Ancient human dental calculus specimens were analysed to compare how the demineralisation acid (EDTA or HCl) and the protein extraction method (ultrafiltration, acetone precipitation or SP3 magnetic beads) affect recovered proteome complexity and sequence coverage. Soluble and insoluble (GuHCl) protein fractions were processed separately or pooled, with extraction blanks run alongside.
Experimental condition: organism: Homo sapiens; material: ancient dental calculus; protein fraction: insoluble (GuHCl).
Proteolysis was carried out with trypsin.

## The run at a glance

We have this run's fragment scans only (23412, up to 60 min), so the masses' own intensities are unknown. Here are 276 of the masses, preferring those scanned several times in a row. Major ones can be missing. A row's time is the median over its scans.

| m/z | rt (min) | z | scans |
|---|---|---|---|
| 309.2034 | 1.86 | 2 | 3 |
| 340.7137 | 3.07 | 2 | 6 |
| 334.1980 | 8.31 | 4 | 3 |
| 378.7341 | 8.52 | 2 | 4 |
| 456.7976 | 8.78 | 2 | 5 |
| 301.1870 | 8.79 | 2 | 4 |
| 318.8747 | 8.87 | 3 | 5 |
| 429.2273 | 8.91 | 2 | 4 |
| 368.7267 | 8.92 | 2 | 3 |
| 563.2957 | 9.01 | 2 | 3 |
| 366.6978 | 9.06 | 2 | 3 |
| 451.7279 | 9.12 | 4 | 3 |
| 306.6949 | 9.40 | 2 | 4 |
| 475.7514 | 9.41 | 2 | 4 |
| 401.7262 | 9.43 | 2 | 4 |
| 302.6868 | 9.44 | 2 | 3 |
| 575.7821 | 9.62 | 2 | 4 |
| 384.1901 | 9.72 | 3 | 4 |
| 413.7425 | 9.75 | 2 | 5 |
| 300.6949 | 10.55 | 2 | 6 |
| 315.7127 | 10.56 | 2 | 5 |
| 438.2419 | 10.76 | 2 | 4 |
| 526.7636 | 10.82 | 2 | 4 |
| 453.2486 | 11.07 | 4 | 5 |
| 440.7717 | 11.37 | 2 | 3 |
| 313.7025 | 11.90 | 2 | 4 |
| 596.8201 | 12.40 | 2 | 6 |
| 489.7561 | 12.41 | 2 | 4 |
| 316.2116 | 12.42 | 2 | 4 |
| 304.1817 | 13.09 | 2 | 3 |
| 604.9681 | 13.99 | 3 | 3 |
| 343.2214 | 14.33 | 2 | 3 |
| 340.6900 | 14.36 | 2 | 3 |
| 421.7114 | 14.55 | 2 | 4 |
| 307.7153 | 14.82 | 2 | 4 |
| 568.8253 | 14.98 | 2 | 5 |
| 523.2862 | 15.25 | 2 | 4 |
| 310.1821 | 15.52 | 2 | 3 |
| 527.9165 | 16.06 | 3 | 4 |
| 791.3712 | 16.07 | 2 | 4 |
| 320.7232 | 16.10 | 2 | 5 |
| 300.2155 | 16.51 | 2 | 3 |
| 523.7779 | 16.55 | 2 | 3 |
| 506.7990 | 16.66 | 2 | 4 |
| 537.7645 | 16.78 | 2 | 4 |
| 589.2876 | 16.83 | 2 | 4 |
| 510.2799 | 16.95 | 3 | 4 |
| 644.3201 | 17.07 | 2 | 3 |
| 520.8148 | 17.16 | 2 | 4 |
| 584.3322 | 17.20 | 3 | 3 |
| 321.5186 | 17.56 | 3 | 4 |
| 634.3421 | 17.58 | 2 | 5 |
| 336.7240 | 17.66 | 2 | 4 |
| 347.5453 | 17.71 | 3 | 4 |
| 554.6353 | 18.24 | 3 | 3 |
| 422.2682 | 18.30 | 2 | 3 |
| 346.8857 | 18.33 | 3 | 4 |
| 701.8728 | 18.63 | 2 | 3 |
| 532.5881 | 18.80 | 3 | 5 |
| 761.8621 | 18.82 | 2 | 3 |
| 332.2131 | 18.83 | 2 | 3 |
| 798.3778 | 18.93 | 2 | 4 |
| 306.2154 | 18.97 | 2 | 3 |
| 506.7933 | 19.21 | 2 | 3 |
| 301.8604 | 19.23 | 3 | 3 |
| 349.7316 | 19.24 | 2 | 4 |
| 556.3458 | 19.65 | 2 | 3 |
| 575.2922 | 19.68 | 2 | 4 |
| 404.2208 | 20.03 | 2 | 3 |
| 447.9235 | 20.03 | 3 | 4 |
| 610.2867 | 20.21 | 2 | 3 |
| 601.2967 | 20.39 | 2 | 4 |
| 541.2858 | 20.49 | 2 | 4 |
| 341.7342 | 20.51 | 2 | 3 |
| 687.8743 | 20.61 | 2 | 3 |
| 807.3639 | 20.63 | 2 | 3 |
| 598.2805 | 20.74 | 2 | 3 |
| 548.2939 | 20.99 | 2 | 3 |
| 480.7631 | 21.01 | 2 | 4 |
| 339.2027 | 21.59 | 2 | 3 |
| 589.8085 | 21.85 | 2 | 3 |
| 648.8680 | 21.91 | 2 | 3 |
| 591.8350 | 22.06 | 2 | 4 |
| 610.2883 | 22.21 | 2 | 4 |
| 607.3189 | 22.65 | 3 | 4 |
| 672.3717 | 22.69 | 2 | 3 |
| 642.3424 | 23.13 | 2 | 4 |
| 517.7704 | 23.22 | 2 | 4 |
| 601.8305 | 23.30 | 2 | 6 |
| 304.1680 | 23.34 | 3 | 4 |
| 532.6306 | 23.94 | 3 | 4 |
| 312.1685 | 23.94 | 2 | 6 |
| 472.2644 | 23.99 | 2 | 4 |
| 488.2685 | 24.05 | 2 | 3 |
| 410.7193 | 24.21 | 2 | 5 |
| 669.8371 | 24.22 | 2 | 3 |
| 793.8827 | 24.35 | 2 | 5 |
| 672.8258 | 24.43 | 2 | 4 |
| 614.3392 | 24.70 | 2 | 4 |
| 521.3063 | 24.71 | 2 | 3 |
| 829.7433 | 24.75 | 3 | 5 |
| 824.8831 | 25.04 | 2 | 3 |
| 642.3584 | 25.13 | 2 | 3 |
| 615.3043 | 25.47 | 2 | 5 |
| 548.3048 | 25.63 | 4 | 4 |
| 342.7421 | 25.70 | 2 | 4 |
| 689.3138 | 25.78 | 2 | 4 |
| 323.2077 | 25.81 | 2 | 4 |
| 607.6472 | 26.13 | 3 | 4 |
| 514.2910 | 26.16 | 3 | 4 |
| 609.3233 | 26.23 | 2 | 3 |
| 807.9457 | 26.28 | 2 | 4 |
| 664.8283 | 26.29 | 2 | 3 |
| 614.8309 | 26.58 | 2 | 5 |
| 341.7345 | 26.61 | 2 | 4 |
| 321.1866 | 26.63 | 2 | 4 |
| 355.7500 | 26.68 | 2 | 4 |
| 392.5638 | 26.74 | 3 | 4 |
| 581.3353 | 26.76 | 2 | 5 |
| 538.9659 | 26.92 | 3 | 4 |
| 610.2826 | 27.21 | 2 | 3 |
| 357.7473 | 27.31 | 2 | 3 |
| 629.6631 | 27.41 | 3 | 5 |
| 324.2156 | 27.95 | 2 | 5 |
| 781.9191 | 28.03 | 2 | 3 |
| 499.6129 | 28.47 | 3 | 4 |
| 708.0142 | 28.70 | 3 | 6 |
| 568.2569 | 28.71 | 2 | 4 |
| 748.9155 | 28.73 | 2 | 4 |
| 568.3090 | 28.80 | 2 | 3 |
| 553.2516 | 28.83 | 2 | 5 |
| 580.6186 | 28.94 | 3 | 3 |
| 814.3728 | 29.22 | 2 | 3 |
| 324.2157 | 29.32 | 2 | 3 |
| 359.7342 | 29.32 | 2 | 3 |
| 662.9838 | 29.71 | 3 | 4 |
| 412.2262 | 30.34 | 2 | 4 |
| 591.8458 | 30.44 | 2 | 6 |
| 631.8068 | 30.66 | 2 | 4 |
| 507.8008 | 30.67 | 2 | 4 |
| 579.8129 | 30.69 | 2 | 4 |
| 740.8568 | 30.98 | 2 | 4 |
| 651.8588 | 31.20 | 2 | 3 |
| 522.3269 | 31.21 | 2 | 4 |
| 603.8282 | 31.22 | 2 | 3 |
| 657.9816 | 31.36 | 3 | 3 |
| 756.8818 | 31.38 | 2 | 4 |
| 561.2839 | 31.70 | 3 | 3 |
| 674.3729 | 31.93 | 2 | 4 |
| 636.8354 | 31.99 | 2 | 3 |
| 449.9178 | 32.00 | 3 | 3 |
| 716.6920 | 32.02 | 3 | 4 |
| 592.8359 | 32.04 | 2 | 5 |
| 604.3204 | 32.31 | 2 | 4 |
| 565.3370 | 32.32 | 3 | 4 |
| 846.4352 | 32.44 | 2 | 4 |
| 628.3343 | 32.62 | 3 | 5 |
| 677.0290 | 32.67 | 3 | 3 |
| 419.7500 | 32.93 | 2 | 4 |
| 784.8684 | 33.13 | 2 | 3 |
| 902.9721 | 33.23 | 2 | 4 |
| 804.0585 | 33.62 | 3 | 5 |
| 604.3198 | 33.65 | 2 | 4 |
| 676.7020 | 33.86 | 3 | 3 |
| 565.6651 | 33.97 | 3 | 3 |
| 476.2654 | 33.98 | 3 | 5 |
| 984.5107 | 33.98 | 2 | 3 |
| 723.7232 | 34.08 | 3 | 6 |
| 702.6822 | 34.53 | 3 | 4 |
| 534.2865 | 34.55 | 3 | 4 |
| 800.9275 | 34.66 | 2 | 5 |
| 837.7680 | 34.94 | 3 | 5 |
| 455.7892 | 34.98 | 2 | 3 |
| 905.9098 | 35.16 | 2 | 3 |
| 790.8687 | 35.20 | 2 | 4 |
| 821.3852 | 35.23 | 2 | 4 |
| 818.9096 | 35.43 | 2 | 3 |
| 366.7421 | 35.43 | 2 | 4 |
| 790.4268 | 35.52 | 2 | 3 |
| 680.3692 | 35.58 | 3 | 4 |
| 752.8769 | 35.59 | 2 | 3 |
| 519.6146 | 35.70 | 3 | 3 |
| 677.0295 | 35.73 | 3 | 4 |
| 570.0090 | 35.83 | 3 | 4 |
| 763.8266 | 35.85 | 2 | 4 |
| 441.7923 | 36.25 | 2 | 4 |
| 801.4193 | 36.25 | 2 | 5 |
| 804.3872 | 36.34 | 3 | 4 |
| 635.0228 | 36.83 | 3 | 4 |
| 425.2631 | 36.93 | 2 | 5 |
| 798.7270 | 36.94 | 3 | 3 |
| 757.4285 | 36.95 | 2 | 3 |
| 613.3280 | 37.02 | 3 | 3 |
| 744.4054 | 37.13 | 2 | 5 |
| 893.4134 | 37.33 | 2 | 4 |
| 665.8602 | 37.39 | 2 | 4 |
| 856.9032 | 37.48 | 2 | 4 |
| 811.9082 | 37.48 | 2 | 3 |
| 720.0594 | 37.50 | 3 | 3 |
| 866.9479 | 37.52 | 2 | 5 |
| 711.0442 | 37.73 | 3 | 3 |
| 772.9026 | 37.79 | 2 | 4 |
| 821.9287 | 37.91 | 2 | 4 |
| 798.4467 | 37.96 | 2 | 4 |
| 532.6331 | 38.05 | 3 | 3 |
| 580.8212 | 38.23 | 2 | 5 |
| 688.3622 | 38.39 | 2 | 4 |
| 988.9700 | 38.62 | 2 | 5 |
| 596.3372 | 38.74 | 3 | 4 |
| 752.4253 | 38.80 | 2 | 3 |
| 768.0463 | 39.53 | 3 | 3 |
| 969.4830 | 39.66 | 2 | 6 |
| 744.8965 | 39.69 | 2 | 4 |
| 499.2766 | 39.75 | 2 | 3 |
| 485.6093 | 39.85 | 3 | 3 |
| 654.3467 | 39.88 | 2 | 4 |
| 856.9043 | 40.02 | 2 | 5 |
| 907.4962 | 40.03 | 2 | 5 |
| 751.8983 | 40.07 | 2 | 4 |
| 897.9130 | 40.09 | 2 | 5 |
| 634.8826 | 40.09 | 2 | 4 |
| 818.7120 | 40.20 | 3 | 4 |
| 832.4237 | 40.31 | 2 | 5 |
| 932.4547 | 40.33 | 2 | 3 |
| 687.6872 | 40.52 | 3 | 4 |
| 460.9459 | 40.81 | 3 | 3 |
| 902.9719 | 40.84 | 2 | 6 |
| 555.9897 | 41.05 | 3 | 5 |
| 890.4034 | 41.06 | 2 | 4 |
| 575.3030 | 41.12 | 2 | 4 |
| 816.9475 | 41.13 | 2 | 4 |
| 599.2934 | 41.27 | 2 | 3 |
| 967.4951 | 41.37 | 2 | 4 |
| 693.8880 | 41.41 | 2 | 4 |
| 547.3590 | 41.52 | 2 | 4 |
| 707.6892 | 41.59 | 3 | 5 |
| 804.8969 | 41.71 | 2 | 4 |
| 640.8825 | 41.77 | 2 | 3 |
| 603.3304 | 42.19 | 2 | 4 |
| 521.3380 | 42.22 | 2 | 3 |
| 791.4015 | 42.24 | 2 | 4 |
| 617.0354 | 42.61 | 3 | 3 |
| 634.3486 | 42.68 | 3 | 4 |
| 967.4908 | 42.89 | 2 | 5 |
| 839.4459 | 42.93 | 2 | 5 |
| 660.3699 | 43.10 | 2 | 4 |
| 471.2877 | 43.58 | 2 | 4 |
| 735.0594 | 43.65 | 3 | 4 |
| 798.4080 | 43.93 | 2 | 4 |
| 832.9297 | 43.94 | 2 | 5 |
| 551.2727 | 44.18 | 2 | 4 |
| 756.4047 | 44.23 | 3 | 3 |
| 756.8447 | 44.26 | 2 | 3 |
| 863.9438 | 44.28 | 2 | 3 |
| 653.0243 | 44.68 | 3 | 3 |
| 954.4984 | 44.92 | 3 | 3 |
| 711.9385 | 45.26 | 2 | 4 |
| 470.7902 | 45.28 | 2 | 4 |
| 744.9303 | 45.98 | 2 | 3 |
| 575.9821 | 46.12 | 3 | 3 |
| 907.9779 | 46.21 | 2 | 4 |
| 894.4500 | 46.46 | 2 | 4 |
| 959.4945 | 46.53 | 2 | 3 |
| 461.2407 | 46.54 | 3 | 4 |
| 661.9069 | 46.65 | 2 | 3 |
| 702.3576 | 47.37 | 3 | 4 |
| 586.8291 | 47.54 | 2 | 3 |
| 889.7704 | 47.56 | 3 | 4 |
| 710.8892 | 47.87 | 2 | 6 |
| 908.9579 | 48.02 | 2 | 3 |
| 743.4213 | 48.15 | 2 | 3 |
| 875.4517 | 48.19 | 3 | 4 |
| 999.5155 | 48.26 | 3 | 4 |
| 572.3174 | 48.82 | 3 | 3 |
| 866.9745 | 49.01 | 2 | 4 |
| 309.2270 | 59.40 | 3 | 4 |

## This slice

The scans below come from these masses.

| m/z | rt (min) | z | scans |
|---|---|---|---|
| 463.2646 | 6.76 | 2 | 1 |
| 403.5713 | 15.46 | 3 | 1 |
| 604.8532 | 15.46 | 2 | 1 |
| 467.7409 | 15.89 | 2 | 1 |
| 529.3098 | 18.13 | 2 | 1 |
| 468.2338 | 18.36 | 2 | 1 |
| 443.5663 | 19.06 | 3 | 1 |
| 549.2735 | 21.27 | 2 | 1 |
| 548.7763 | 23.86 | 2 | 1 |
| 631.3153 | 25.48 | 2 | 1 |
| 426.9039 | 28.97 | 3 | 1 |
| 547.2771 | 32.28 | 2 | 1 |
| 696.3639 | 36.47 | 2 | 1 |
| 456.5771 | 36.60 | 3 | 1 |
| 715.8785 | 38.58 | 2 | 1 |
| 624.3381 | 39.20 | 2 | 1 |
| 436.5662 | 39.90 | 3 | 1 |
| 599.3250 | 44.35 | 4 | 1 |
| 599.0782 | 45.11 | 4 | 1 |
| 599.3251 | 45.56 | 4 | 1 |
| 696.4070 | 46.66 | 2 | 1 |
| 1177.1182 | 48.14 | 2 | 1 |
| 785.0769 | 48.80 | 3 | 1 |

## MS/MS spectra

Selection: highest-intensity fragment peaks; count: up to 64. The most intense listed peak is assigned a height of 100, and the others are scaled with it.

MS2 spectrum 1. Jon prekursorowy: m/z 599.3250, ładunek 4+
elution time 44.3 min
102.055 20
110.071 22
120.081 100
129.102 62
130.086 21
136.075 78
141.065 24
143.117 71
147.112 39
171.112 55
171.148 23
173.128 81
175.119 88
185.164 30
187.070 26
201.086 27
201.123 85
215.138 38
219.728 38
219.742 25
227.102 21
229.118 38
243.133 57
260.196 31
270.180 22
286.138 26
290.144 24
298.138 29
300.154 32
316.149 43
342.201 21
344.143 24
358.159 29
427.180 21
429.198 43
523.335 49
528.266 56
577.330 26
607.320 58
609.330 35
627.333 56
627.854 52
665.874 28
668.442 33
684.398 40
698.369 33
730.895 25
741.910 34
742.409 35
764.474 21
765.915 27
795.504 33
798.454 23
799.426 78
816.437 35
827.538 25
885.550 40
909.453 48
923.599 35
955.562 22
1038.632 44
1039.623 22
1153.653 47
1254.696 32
Sequence: ADLEVVAVN(deam)DLTDN(deam)KTLAHLLK (possible, 50%); alternatively ADIEVVAVN(deam)DLTDN(deam)KTLAHLLK (possible, 50%)
These differ only by I and L, which have the same mass.
Peak identities for the leading candidate:
147.112	y_1
260.196	y_2
795.504	y_7
923.599	y_8
1038.632	y_9
1153.653	y_10
577.330	y_10++
1254.696	y_11
627.854	y_11++
684.398	y_12++
741.910	y_13++
799.426	y_14++
187.070	b_2
300.154	b_3
429.198	b_4
528.266	b_5
627.333	b_6
698.369	b_7
129.102	y_1-H2O
130.086	y_1-NH3
270.180	int(VVA)
286.138	int(AVN(deam))
342.201	int(LEV)
344.143	int(N(deam)DL)
358.159	int(DLE)
102.055	Imm-E
110.071	Imm-H
742.409	y_13++ isotope

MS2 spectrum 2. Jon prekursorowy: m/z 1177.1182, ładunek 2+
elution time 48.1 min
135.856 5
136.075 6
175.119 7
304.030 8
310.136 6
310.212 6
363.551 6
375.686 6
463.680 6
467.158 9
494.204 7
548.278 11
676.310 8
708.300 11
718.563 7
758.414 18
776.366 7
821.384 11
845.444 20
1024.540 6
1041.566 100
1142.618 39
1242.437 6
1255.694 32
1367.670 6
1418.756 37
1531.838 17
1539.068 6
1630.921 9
Sequence: IASMGFDVLYLTPVSPIGTTNR picked at isotope +1 (probable, 90%)
Peak identities:
175.119	y_1
548.278	y_5
758.414	y_7
845.444	y_8
1041.566	y_10
1142.618	y_11
1255.694	y_12
1418.756	y_13
1531.838	y_14
1630.921	y_15
821.384	b_8
1024.540	y_10-NH3
136.075	Imm-Y

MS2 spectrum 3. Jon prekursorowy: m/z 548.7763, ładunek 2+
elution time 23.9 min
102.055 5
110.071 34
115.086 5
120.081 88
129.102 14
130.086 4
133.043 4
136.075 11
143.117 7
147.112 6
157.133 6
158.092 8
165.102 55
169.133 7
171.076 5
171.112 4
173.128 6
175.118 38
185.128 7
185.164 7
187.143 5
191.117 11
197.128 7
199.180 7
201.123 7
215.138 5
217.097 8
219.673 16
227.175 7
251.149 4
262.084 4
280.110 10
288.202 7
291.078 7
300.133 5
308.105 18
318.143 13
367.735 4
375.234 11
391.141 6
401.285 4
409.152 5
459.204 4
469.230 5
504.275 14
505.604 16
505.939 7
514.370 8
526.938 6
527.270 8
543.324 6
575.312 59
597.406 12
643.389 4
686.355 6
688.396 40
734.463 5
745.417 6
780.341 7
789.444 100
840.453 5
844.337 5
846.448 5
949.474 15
Sequence: FC(cam)TIAETVR (confident, 99%)
Peak identities:
175.118	y_1
375.234	y_3
504.275	y_4
575.312	y_5
688.396	y_6
789.444	y_7
949.474	y_8
308.105	b_2
409.152	b_3
158.092	y_1-NH3
391.141	b_3-H2O
280.110	a_2
157.133	int(IA-CO)
173.128	int(TV-CO)
185.128	int(IA)
187.143	int(TI-CO)
197.128	int(TI-H2O)
201.123	int(TV)
215.138	int(TI)
262.084	int(C(cam)T)
102.055	Imm-E
120.081	Imm-F
133.043	Imm-C(cam)

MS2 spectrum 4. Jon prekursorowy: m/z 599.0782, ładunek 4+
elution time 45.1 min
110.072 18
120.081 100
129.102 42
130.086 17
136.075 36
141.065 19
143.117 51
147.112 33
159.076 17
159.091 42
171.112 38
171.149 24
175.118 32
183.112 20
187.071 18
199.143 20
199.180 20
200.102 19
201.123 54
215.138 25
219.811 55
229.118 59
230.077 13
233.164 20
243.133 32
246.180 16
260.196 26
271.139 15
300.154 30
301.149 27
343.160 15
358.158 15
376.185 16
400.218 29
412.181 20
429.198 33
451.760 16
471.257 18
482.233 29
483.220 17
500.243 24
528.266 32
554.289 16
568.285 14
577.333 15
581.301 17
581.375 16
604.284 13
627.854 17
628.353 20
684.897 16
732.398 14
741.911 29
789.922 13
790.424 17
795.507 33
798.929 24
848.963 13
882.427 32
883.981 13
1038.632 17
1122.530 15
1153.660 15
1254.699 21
Sequence: ADLEVVAVNDLTDN(deam)KTLAHLLK (possible, 50%); alternatively ADIEVVAVNDLTDN(deam)KTLAHLLK (possible, 50%)
These differ only by I and L, which have the same mass.
Peak identities for the leading candidate:
147.112	y_1
260.196	y_2
581.375	y_5
795.507	y_7
1038.632	y_9
1153.660	y_10
577.333	y_10++
1254.699	y_11
627.854	y_11++
741.911	y_13++
798.929	y_14++
883.981	y_16++
187.071	b_2
300.154	b_3
429.198	b_4
528.266	b_5
129.102	y_1-H2O
130.086	y_1-NH3
789.922	y_14-H2O++
790.424	y_14-NH3++
159.076	a_2
343.160	int(NDL)
358.158	int(DLE)
110.072	Imm-H
628.353	y_11++ isotope

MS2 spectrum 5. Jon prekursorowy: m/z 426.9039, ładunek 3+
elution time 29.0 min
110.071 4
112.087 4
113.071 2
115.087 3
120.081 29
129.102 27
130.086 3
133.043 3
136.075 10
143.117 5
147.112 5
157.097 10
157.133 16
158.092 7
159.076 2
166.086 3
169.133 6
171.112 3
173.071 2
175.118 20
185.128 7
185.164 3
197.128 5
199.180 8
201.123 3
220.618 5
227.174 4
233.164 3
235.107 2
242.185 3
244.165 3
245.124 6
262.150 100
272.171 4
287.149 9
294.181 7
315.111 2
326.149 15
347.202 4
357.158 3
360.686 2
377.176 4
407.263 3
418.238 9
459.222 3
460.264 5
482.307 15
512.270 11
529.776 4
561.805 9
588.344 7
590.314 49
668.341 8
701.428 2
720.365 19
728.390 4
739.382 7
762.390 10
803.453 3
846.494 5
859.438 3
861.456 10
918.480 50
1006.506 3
Sequence: VGVFRPFVDSR (confident, 99%)
Peak identities:
175.118	y_1
262.150	y_2
377.176	y_3
720.365	y_6
360.686	y_6++
512.270	y_8++
561.805	y_9++
590.314	y_10++
157.097	b_2
803.453	b_7
158.092	y_1-NH3
245.124	y_2-NH3
459.222	y_4-NH3
859.438	y_7-NH3
1006.506	y_8-NH3
129.102	a_2
460.264	int(GVFR)
112.087	Imm-R-NH3
120.081	Imm-F

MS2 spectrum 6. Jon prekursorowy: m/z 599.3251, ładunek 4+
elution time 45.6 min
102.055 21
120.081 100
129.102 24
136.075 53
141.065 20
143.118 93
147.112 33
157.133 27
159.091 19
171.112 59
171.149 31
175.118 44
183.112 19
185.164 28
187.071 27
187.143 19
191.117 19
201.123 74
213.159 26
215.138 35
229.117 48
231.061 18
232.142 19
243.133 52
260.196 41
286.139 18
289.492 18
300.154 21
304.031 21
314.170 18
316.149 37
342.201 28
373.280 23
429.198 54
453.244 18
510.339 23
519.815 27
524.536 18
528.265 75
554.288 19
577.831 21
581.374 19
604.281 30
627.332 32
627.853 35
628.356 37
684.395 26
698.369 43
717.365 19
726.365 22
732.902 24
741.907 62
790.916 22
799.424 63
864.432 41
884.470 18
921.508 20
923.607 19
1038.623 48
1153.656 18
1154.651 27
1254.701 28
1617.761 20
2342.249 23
Sequence: ADLEVVAVN(deam)DLTDN(deam)KTLAHLLK (possible, 50%); alternatively ADIEVVAVN(deam)DLTDN(deam)KTLAHLLK (possible, 50%)
These differ only by I and L, which have the same mass.
Peak identities for the leading candidate:
147.112	y_1
260.196	y_2
373.280	y_3
187.143	y_3++
510.339	y_4
581.374	y_5
923.607	y_8
1038.623	y_9
519.815	y_9++
1153.656	y_10
1254.701	y_11
627.853	y_11++
684.395	y_12++
741.907	y_13++
799.424	y_14++
884.470	y_16++
524.536	y_19++++
187.071	b_2
300.154	b_3
429.198	b_4
528.265	b_5
627.332	b_6
698.369	b_7
129.102	y_1-H2O
732.902	y_13-H2O++
790.916	y_14-NH3++
286.139	int(AVN(deam))
342.201	int(LEV)
102.055	Imm-E
628.356	y_11++ isotope

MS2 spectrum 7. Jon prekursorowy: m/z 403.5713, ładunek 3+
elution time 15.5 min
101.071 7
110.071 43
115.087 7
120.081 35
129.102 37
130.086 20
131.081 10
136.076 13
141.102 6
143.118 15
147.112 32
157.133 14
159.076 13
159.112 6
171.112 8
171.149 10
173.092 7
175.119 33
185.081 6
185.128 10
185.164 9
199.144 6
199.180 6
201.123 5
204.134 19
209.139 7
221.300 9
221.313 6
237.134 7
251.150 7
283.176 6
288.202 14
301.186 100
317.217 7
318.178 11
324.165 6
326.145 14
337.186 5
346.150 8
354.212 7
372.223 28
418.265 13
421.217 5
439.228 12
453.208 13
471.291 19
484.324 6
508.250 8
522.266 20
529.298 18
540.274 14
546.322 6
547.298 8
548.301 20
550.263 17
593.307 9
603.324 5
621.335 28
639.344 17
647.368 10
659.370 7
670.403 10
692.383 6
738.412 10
Sequence: TSHITVVVAPGK (confident, 99%)
Peak identities:
147.112	y_1
204.134	y_2
301.186	y_3
372.223	y_4
471.291	y_5
326.145	b_3
439.228	b_4
540.274	b_5
639.344	b_6
738.412	b_7
129.102	y_1-H2O
130.086	y_1-NH3
283.176	y_3-H2O
354.212	y_4-H2O
421.217	b_4-H2O
522.266	b_5-H2O
621.335	b_6-H2O
143.118	int(VA-CO)
171.112	int(VA)
171.149	int(VV-CO)
199.144	int(VV)
201.123	int(TV)
251.150	int(HI)
110.071	Imm-H

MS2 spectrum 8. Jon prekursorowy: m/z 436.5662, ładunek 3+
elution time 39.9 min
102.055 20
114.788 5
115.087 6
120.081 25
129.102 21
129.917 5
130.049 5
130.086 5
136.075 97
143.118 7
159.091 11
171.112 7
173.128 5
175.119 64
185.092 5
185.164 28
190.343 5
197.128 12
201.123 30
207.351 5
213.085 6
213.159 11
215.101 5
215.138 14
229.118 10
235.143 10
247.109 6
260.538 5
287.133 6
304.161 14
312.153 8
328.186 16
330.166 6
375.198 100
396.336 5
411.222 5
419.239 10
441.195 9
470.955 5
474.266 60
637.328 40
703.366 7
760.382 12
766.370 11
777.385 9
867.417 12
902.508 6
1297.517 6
Sequence: LVDLTEYVAER (confident, 99%)
Peak identities:
175.119	y_1
304.161	y_2
375.198	y_3
474.266	y_4
637.328	y_5
766.370	y_6
867.417	y_7
213.159	b_2
328.186	b_3
287.133	y_2-NH3
185.164	a_2
143.118	int(VA-CO)
171.112	int(VA)
197.128	int(LT-H2O)
201.123	int(DL-CO)
215.101	int(VD)
215.138	int(LT)
229.118	int(DL)
312.153	int(DLT-H2O)
330.166	int(DLT)
102.055	Imm-E
136.075	Imm-Y

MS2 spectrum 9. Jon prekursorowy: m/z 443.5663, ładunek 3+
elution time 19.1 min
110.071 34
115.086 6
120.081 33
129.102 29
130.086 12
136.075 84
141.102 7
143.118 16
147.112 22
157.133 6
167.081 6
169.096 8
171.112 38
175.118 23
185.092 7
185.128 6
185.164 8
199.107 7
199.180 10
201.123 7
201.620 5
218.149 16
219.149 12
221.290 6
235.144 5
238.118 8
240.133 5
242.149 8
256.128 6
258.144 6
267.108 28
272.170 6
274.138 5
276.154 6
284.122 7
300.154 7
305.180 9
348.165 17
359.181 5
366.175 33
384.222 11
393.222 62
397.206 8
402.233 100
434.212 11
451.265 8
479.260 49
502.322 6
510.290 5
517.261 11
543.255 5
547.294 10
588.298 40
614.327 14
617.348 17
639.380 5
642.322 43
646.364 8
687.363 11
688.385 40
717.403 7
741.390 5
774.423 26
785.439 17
Sequence: none found

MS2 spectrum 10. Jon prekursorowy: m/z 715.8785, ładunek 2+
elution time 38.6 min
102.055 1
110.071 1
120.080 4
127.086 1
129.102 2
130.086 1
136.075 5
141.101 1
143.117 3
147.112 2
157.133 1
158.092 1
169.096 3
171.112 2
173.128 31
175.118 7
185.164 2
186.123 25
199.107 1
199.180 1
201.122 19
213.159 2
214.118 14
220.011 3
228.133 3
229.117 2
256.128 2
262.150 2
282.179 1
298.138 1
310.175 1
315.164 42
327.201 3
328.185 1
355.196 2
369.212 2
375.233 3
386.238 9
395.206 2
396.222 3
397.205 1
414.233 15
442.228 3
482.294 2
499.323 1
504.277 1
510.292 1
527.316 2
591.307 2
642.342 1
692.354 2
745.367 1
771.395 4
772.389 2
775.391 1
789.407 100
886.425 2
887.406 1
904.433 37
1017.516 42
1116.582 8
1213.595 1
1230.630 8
Sequence: SINVLDPTSELSR (confident, 99%)
Peak identities:
175.118	y_1
262.150	y_2
375.233	y_3
504.277	y_4
591.307	y_5
692.354	y_6
789.407	y_7
395.206	y_7++
904.433	y_8
1017.516	y_9
1116.582	y_10
1230.630	y_11
201.122	b_2
315.164	b_3
414.233	b_4
527.316	b_5
642.342	b_6
158.092	y_1-NH3
771.395	y_7-H2O
886.425	y_8-H2O
887.406	y_8-NH3
1213.595	y_11-NH3
298.138	b_3-NH3
396.222	b_4-H2O
397.205	b_4-NH3
510.292	b_5-NH3
173.128	a_2
386.238	a_4
499.323	a_5
171.112	int(PT-CO)
185.164	int(VL-CO)
186.123	int(NV-CO)
199.107	int(PT)
213.159	int(VL)
214.118	int(NV)
228.133	int(IN)
229.117	int(LD)
327.201	int(INV)
328.185	int(VLD)
442.228	int(NVLD)
102.055	Imm-E

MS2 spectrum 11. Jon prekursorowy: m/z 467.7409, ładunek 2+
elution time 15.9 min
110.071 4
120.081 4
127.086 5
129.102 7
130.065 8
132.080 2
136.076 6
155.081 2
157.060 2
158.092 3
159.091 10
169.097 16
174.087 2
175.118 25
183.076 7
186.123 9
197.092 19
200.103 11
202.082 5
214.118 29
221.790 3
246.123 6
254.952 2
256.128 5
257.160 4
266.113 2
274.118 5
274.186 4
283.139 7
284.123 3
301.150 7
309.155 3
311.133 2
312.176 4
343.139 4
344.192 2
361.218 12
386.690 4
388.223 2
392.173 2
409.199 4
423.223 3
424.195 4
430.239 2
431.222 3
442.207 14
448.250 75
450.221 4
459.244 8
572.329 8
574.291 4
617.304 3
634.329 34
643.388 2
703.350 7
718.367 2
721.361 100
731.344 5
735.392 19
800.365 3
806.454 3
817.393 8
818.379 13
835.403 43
Sequence: VNSWSSVR (confident, 99%)
Peak identities:
175.118	y_1
274.186	y_2
361.218	y_3
448.250	y_4
634.329	y_5
721.361	y_6
835.403	y_7
214.118	b_2
301.150	b_3
158.092	y_1-NH3
257.160	y_2-NH3
344.192	y_3-NH3
430.239	y_4-H2O
431.222	y_4-NH3
617.304	y_5-NH3
309.155	y_5-NH3++
703.350	y_6-H2O
817.393	y_7-H2O
818.379	y_7-NH3
409.199	y_7-H2O++
197.092	b_2-NH3
283.139	b_3-H2O
284.123	b_3-NH3
186.123	a_2
174.087	int(NS-CO)
202.082	int(NS)
246.123	int(SW-CO)
274.118	int(SW)
159.091	Imm-W

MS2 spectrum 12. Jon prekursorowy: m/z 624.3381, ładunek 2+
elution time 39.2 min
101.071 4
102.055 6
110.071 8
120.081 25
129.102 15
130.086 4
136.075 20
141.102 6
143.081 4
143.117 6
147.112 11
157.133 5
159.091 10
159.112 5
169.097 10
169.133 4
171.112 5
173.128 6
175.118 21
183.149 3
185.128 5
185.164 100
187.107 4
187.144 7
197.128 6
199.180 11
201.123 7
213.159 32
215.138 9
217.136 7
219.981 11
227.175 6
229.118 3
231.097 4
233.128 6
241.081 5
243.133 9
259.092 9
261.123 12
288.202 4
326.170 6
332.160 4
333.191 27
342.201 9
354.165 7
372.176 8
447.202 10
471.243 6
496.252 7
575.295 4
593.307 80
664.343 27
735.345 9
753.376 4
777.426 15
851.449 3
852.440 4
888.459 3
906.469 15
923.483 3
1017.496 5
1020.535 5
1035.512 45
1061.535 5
Sequence: VIEEIAPYWK (confident, 99%)
Peak identities:
147.112	y_1
333.191	y_2
496.252	y_3
593.307	y_4
664.343	y_5
777.426	y_6
906.469	y_7
1035.512	y_8
213.159	b_2
342.201	b_3
471.243	b_4
129.102	y_1-H2O
130.086	y_1-NH3
575.295	y_4-H2O
888.459	y_7-H2O
1017.496	y_8-H2O
185.164	a_2
141.102	int(AP-CO)
157.133	int(IA-CO)
169.097	int(AP)
185.128	int(IA)
215.138	int(IE-CO)
231.097	int(EE-CO)
233.128	int(PY-CO)
241.081	int(EE-H2O)
243.133	int(IE)
259.092	int(EE)
261.123	int(PY)
332.160	int(APY)
354.165	int(IEE-H2O)
372.176	int(IEE)
447.202	int(PYW)
102.055	Imm-E
136.075	Imm-Y
159.091	Imm-W

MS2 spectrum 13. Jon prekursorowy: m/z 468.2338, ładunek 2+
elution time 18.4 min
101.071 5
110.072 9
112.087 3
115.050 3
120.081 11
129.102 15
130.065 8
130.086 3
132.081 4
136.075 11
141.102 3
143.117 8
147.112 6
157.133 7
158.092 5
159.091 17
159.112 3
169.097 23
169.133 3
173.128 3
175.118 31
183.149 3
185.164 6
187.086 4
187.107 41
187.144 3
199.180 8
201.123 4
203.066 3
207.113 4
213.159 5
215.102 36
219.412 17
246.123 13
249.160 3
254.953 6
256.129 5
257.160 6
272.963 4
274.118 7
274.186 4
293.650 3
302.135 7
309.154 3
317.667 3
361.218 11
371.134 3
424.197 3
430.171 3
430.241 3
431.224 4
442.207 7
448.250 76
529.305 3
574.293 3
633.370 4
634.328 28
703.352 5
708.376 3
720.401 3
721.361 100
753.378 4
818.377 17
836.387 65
Relative to scan 11, this peptide measures about 0.99 Da heavier. Recurring here: that scan's y_1, y_2, y_3, y_4, y_5 and y_6. Shifted by that mass: that scan's b_2 to 215.102, b_3 to 302.135, y_7 to 836.387.
Sequence: VN(deam)SWSSVR (confident, 99%)
Peak identities:
175.118	y_1
274.186	y_2
361.218	y_3
448.250	y_4
634.328	y_5
317.667	y_5++
721.361	y_6
836.387	y_7
215.102	b_2
302.135	b_3
158.092	y_1-NH3
257.160	y_2-NH3
430.241	y_4-H2O
431.224	y_4-NH3
309.154	y_5-NH3++
703.352	y_6-H2O
818.377	y_7-H2O
187.107	a_2
203.066	int(N(deam)S)
246.123	int(SW-CO)
274.118	int(SW)
112.087	Imm-R-NH3
159.091	Imm-W

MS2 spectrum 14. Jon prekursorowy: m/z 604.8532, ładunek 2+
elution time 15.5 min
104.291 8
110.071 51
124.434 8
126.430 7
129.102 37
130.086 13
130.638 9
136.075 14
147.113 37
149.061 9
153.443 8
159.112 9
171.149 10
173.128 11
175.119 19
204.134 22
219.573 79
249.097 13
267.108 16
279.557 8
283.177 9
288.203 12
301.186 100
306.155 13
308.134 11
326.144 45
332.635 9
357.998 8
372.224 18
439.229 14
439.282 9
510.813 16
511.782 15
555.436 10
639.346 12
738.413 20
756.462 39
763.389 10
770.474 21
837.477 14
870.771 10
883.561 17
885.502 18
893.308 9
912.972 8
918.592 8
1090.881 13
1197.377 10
Same neutral mass as scan 7, in a different charge state and at about the same time. The peaks in common include scan 7's b_3, b_4, b_6, b_7, y_1, y_2, y_3 and y_4.
Sequence: TSHITVVVAPGK (confident, 99%)
Peak identities:
147.113	y_1
204.134	y_2
301.186	y_3
372.224	y_4
770.474	y_8
883.561	y_9
510.813	y_10++
326.144	b_3
439.229	b_4
639.346	b_6
738.413	b_7
837.477	b_8
129.102	y_1-H2O
130.086	y_1-NH3
283.177	y_3-H2O
308.134	b_3-H2O
110.071	Imm-H

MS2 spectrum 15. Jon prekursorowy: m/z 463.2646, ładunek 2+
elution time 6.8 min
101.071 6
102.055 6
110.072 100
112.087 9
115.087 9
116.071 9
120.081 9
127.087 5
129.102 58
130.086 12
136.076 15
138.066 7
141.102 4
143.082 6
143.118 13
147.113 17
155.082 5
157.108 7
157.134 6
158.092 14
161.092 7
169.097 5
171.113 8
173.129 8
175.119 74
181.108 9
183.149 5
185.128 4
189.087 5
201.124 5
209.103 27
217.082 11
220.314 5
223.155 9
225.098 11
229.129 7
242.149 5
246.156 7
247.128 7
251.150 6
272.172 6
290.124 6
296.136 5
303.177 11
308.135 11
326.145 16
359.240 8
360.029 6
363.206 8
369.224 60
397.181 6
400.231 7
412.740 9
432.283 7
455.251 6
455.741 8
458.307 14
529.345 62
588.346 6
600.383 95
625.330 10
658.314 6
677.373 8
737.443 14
Sequence: TSHAAVIAR (confident, 99%)
Peak identities:
175.119	y_1
246.156	y_2
359.240	y_3
458.307	y_4
529.345	y_5
600.383	y_6
737.443	y_7
369.224	y_7++
412.740	y_8++
189.087	b_2
326.145	b_3
397.181	b_4
157.108	y_1-H2O
158.092	y_1-NH3
229.129	y_2-NH3
308.135	b_3-H2O
161.092	a_2
115.087	int(AA-CO)
143.082	int(AA)
143.118	int(AV-CO)
157.134	int(IA-CO)
171.113	int(AV)
181.108	int(HA-CO)
185.128	int(IA)
209.103	int(HA)
225.098	int(SH)
242.149	int(AAV)
296.136	int(SHA)
110.072	Imm-H
112.087	Imm-R-NH3

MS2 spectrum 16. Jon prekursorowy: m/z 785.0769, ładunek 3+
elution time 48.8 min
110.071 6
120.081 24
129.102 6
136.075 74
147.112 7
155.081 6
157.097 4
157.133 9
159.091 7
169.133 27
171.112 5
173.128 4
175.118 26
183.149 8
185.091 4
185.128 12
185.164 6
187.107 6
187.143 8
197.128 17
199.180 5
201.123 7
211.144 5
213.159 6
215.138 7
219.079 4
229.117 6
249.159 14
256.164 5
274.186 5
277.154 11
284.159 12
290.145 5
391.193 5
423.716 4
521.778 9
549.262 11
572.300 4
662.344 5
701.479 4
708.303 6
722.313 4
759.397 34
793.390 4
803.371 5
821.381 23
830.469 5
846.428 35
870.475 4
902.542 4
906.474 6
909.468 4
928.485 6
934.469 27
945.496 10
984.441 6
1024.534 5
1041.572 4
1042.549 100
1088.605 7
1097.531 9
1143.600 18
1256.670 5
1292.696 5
Sequence: IASMGFDVLYLTPVSPIGTTN(deam)R (confident, 99%)
Peak identities:
175.118	y_1
290.145	y_2
391.193	y_3
549.262	y_5
662.344	y_6
759.397	y_7
846.428	y_8
423.716	y_8++
945.496	y_9
1042.549	y_10
521.778	y_10++
1143.600	y_11
572.300	y_11++
1256.670	y_12
185.128	b_2
722.313	b_7
821.381	b_8
934.469	b_9
1097.531	b_10
1024.534	y_10-H2O
803.371	b_8-H2O
157.133	a_2
793.390	a_8
906.474	a_9
157.097	int(SP-CO)
169.133	int(PV-CO)
171.112	int(IG)
183.149	int(PI-CO)
185.091	int(SP)
185.164	int(VL-CO)
187.107	int(VS)
187.143	int(LT-CO)
197.128	int(PV)
211.144	int(PI)
213.159	int(VL)
215.138	int(LT)
219.079	int(SM)
249.159	int(LY-CO)
277.154	int(LY)
284.159	int(PVS)
120.081	Imm-F
136.075	Imm-Y

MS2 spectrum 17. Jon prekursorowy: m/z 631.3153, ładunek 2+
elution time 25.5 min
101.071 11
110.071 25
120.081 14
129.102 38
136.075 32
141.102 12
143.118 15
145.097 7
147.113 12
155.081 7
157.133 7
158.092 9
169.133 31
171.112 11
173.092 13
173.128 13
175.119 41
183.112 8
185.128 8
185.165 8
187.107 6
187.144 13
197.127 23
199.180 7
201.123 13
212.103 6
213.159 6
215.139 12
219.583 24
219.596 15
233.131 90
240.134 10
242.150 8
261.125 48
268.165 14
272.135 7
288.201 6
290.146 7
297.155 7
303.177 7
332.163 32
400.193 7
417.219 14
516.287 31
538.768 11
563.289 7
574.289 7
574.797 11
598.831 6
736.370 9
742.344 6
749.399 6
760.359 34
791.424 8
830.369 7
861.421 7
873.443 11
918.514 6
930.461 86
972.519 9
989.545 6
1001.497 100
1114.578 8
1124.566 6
Sequence: M(ox)LAGLEDVNAGR (confident, 99%)
Peak identities:
175.119	y_1
303.177	y_3
417.219	y_4
516.287	y_5
760.359	y_7
873.443	y_8
930.461	y_9
1001.497	y_10
1114.578	y_11
261.125	b_2
332.163	b_3
158.092	y_1-NH3
400.193	y_4-NH3
742.344	y_7-H2O
197.127	b_2-CH4SO
268.165	b_3-CH4SO
233.131	a_2
143.118	int(GL-CO)
157.133	int(LA-CO)
171.112	int(GL)
185.128	int(LA)
242.150	int(LAG)

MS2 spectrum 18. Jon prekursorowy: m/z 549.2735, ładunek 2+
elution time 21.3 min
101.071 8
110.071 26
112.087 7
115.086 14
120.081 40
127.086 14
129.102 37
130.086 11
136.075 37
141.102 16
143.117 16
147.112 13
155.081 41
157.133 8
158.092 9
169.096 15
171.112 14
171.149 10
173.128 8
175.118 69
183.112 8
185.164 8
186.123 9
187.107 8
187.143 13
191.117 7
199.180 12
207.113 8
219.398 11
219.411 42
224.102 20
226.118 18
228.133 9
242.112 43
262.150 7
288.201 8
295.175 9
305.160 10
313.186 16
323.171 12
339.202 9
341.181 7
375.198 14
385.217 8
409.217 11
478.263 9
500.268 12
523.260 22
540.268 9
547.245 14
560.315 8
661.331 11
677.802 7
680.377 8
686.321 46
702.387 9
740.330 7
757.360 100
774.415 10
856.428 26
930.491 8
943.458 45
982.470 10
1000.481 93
Sequence: PGSVAYNFSR (confident, 99%)
Peak identities:
175.118	y_1
262.150	y_2
409.217	y_3
523.260	y_4
686.321	y_5
757.360	y_6
856.428	y_7
943.458	y_8
1000.481	y_9
155.081	b_2
242.112	b_3
341.181	b_4
158.092	y_1-NH3
740.330	y_6-NH3
982.470	y_9-H2O
224.102	b_3-H2O
323.171	b_4-H2O
127.086	a_2
313.186	a_4
540.268	parent-H2O++
143.117	int(VA-CO)
169.096	int(SV-H2O)
171.112	int(VA)
187.107	int(SV)
112.087	Imm-R-NH3
120.081	Imm-F
136.075	Imm-Y

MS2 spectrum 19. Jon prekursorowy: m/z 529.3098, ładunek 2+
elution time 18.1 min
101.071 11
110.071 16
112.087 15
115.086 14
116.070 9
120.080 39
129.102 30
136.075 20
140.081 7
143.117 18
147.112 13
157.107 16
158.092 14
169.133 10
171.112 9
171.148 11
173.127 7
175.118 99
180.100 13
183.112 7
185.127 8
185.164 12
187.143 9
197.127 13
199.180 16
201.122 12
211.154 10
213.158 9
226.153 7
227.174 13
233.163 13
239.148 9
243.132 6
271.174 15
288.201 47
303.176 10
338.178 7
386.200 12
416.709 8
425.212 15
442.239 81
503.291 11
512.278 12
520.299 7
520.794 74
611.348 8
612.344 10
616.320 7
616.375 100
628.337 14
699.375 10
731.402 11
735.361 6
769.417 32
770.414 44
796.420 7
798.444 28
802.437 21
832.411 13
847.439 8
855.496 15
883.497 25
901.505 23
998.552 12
Sequence: RVADLGSALR (confident, 99%)
Peak identities:
175.118	y_1
288.201	y_2
503.291	y_5
616.375	y_6
731.402	y_7
802.437	y_8
901.505	y_9
442.239	b_4
612.344	b_6
699.375	b_7
770.414	b_8
883.497	b_9
157.107	y_1-H2O
158.092	y_1-NH3
271.174	y_2-NH3
239.148	b_2-NH3
425.212	b_4-NH3
855.496	a_9
520.299	parent-H2O++
520.794	parent-NH3++
143.117	int(VA-CO)
171.112	int(VA)
185.127	int(AL)
112.087	Imm-R-NH3

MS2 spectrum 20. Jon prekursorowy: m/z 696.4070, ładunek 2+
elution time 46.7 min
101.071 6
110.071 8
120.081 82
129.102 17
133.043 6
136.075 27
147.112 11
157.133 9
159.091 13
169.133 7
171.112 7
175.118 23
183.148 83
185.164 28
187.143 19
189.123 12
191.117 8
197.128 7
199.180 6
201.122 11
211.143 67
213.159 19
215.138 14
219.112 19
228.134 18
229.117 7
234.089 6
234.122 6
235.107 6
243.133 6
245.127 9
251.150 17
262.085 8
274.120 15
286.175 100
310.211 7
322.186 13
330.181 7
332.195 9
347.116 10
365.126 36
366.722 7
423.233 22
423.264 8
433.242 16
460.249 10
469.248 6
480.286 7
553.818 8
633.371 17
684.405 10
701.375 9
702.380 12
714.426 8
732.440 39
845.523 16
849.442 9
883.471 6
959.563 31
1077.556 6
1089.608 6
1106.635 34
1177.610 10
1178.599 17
Sequence: LHATPIVLNFPIG (confident, 99%)
Peak identities:
189.123	y_2
286.175	y_3
433.242	y_4
251.150	b_2
322.186	b_3
423.233	b_4
633.371	b_6
732.440	b_7
366.722	b_7++
845.523	b_8
423.264	b_8++
959.563	b_9
480.286	b_9++
1106.635	b_10
553.818	b_10++
171.112	y_2-H2O
714.426	b_7-H2O
1089.608	b_10-NH3
183.148	int(PI-CO)
185.164	int(IV-CO)
211.143	int(PI)
213.159	int(IV)
228.134	int(LN)
245.127	int(FP)
310.211	int(PIV)
684.405	int(PIVLNF)
110.071	Imm-H
120.081	Imm-F

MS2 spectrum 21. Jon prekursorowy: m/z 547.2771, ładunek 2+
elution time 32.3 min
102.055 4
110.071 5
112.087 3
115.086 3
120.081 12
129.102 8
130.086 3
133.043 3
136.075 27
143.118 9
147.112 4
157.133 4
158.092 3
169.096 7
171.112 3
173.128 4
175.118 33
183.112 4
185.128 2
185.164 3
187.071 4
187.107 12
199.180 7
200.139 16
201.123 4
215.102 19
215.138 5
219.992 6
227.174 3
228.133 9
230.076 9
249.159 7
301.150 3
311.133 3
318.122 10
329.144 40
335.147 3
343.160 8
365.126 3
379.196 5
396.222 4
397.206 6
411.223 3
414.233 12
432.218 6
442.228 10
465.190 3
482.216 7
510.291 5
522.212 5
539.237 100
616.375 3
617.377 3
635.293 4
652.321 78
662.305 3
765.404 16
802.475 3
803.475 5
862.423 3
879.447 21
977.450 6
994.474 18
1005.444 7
Sequence: VDNLIGFC(cam)R (confident, 99%)
Peak identities:
175.118	y_1
335.147	y_2
482.216	y_3
539.237	y_4
652.321	y_5
765.404	y_6
879.447	y_7
994.474	y_8
215.102	b_2
329.144	b_3
442.228	b_4
158.092	y_1-NH3
318.122	y_2-NH3
465.190	y_3-NH3
522.212	y_4-NH3
635.293	y_5-NH3
862.423	y_7-NH3
977.450	y_8-NH3
311.133	b_3-H2O
187.107	a_2
301.150	a_3
414.233	a_4
143.118	int(IG-CO)
171.112	int(IG)
199.180	int(LI-CO)
200.139	int(NL-CO)
227.174	int(LI)
228.133	int(NL)
230.076	int(DN)
343.160	int(DNL)
365.126	int(GFC(cam))
112.087	Imm-R-NH3
120.081	Imm-F
133.043	Imm-C(cam)

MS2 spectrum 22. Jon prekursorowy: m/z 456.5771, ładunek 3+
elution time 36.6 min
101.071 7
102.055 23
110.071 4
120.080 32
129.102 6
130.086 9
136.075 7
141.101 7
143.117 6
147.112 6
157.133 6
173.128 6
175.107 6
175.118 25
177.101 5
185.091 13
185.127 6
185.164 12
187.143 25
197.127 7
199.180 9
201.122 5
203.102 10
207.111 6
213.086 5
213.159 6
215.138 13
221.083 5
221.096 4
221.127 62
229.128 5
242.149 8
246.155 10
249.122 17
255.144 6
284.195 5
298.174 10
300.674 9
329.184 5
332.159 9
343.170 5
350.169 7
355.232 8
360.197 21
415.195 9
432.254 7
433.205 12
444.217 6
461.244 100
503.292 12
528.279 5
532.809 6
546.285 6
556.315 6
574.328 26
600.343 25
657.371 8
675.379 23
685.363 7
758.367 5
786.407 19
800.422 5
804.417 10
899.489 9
Sequence: TFTTLETLTNAR (confident, 99%)
Peak identities:
175.118	y_1
246.155	y_2
360.197	y_3
461.244	y_4
574.328	y_5
675.379	y_6
804.417	y_7
249.122	b_2
350.169	b_3
229.128	y_2-NH3
343.170	y_3-NH3
444.217	y_4-NH3
556.315	y_5-H2O
657.371	y_6-H2O
329.184	y_6-H2O++
786.407	y_7-H2O
899.489	y_8-H2O
332.159	b_3-H2O
433.205	b_4-H2O
546.285	b_5-H2O
221.127	a_2
175.107	int(TT-CO)
185.091	int(TT-H2O)
187.143	int(TL-CO)
197.127	int(TL-H2O)
203.102	int(TT)
215.138	int(TL)
102.055	Imm-E
120.080	Imm-F

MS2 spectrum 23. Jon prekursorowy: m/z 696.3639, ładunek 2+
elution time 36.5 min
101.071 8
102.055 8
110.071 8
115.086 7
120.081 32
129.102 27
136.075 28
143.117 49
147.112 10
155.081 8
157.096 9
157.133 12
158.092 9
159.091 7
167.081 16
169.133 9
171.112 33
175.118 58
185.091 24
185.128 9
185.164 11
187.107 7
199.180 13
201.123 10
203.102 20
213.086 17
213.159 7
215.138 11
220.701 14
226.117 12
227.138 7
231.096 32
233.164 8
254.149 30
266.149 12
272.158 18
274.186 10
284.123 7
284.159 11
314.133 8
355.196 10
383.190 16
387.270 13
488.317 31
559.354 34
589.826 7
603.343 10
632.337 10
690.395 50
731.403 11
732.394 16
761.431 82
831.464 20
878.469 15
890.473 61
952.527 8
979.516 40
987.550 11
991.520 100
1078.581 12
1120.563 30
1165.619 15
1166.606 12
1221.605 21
Sequence: GLTETEAMATIVR (confident, 99%)
Peak identities:
175.118	y_1
274.186	y_2
387.270	y_3
488.317	y_4
559.354	y_5
690.395	y_6
761.431	y_7
890.473	y_8
991.520	y_9
1120.563	y_10
1221.605	y_11
171.112	b_2
272.158	b_3
158.092	y_1-NH3
254.149	b_3-H2O
383.190	b_4-H2O
143.117	a_2
185.164	int(IV-CO)
203.102	int(TE-CO)
213.086	int(TE-H2O)
213.159	int(IV)
215.138	int(LT)
231.096	int(TE)
102.055	Imm-E

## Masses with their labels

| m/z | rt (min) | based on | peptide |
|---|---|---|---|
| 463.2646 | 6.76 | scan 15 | TSHAAVIAR |
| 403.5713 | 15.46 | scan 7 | TSHITVVVAPGK |
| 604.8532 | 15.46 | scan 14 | TSHITVVVAPGK |
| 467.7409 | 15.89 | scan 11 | VNSWSSVR |
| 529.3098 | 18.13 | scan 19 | RVADLGSALR |
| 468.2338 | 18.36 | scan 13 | VN(deam)SWSSVR |
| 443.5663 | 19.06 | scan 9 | unassigned |
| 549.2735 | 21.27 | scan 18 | PGSVAYNFSR |
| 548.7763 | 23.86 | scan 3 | FC(cam)TIAETVR |
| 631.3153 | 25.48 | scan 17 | M(ox)LAGLEDVNAGR |
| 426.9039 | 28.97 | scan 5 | VGVFRPFVDSR |
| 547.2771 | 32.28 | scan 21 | VDNLIGFC(cam)R |
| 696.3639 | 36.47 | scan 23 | GLTETEAMATIVR |
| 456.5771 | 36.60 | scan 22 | TFTTLETLTNAR |
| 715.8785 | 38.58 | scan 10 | SINVLDPTSELSR |
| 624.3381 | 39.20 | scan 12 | VIEEIAPYWK |
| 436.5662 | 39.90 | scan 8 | LVDLTEYVAER |
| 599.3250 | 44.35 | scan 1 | ADLEVVAVN(deam)DLTDN(deam)KTLAHLLK (I or L uncertain) |
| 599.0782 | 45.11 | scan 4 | ADLEVVAVNDLTDN(deam)KTLAHLLK (I or L uncertain) |
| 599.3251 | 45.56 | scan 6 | ADLEVVAVN(deam)DLTDN(deam)KTLAHLLK (I or L uncertain) |
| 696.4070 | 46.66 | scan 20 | LHATPIVLNFPIG |
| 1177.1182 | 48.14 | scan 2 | IASMGFDVLYLTPVSPIGTTNR picked at isotope +1 |
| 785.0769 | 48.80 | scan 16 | IASMGFDVLYLTPVSPIGTTN(deam)R |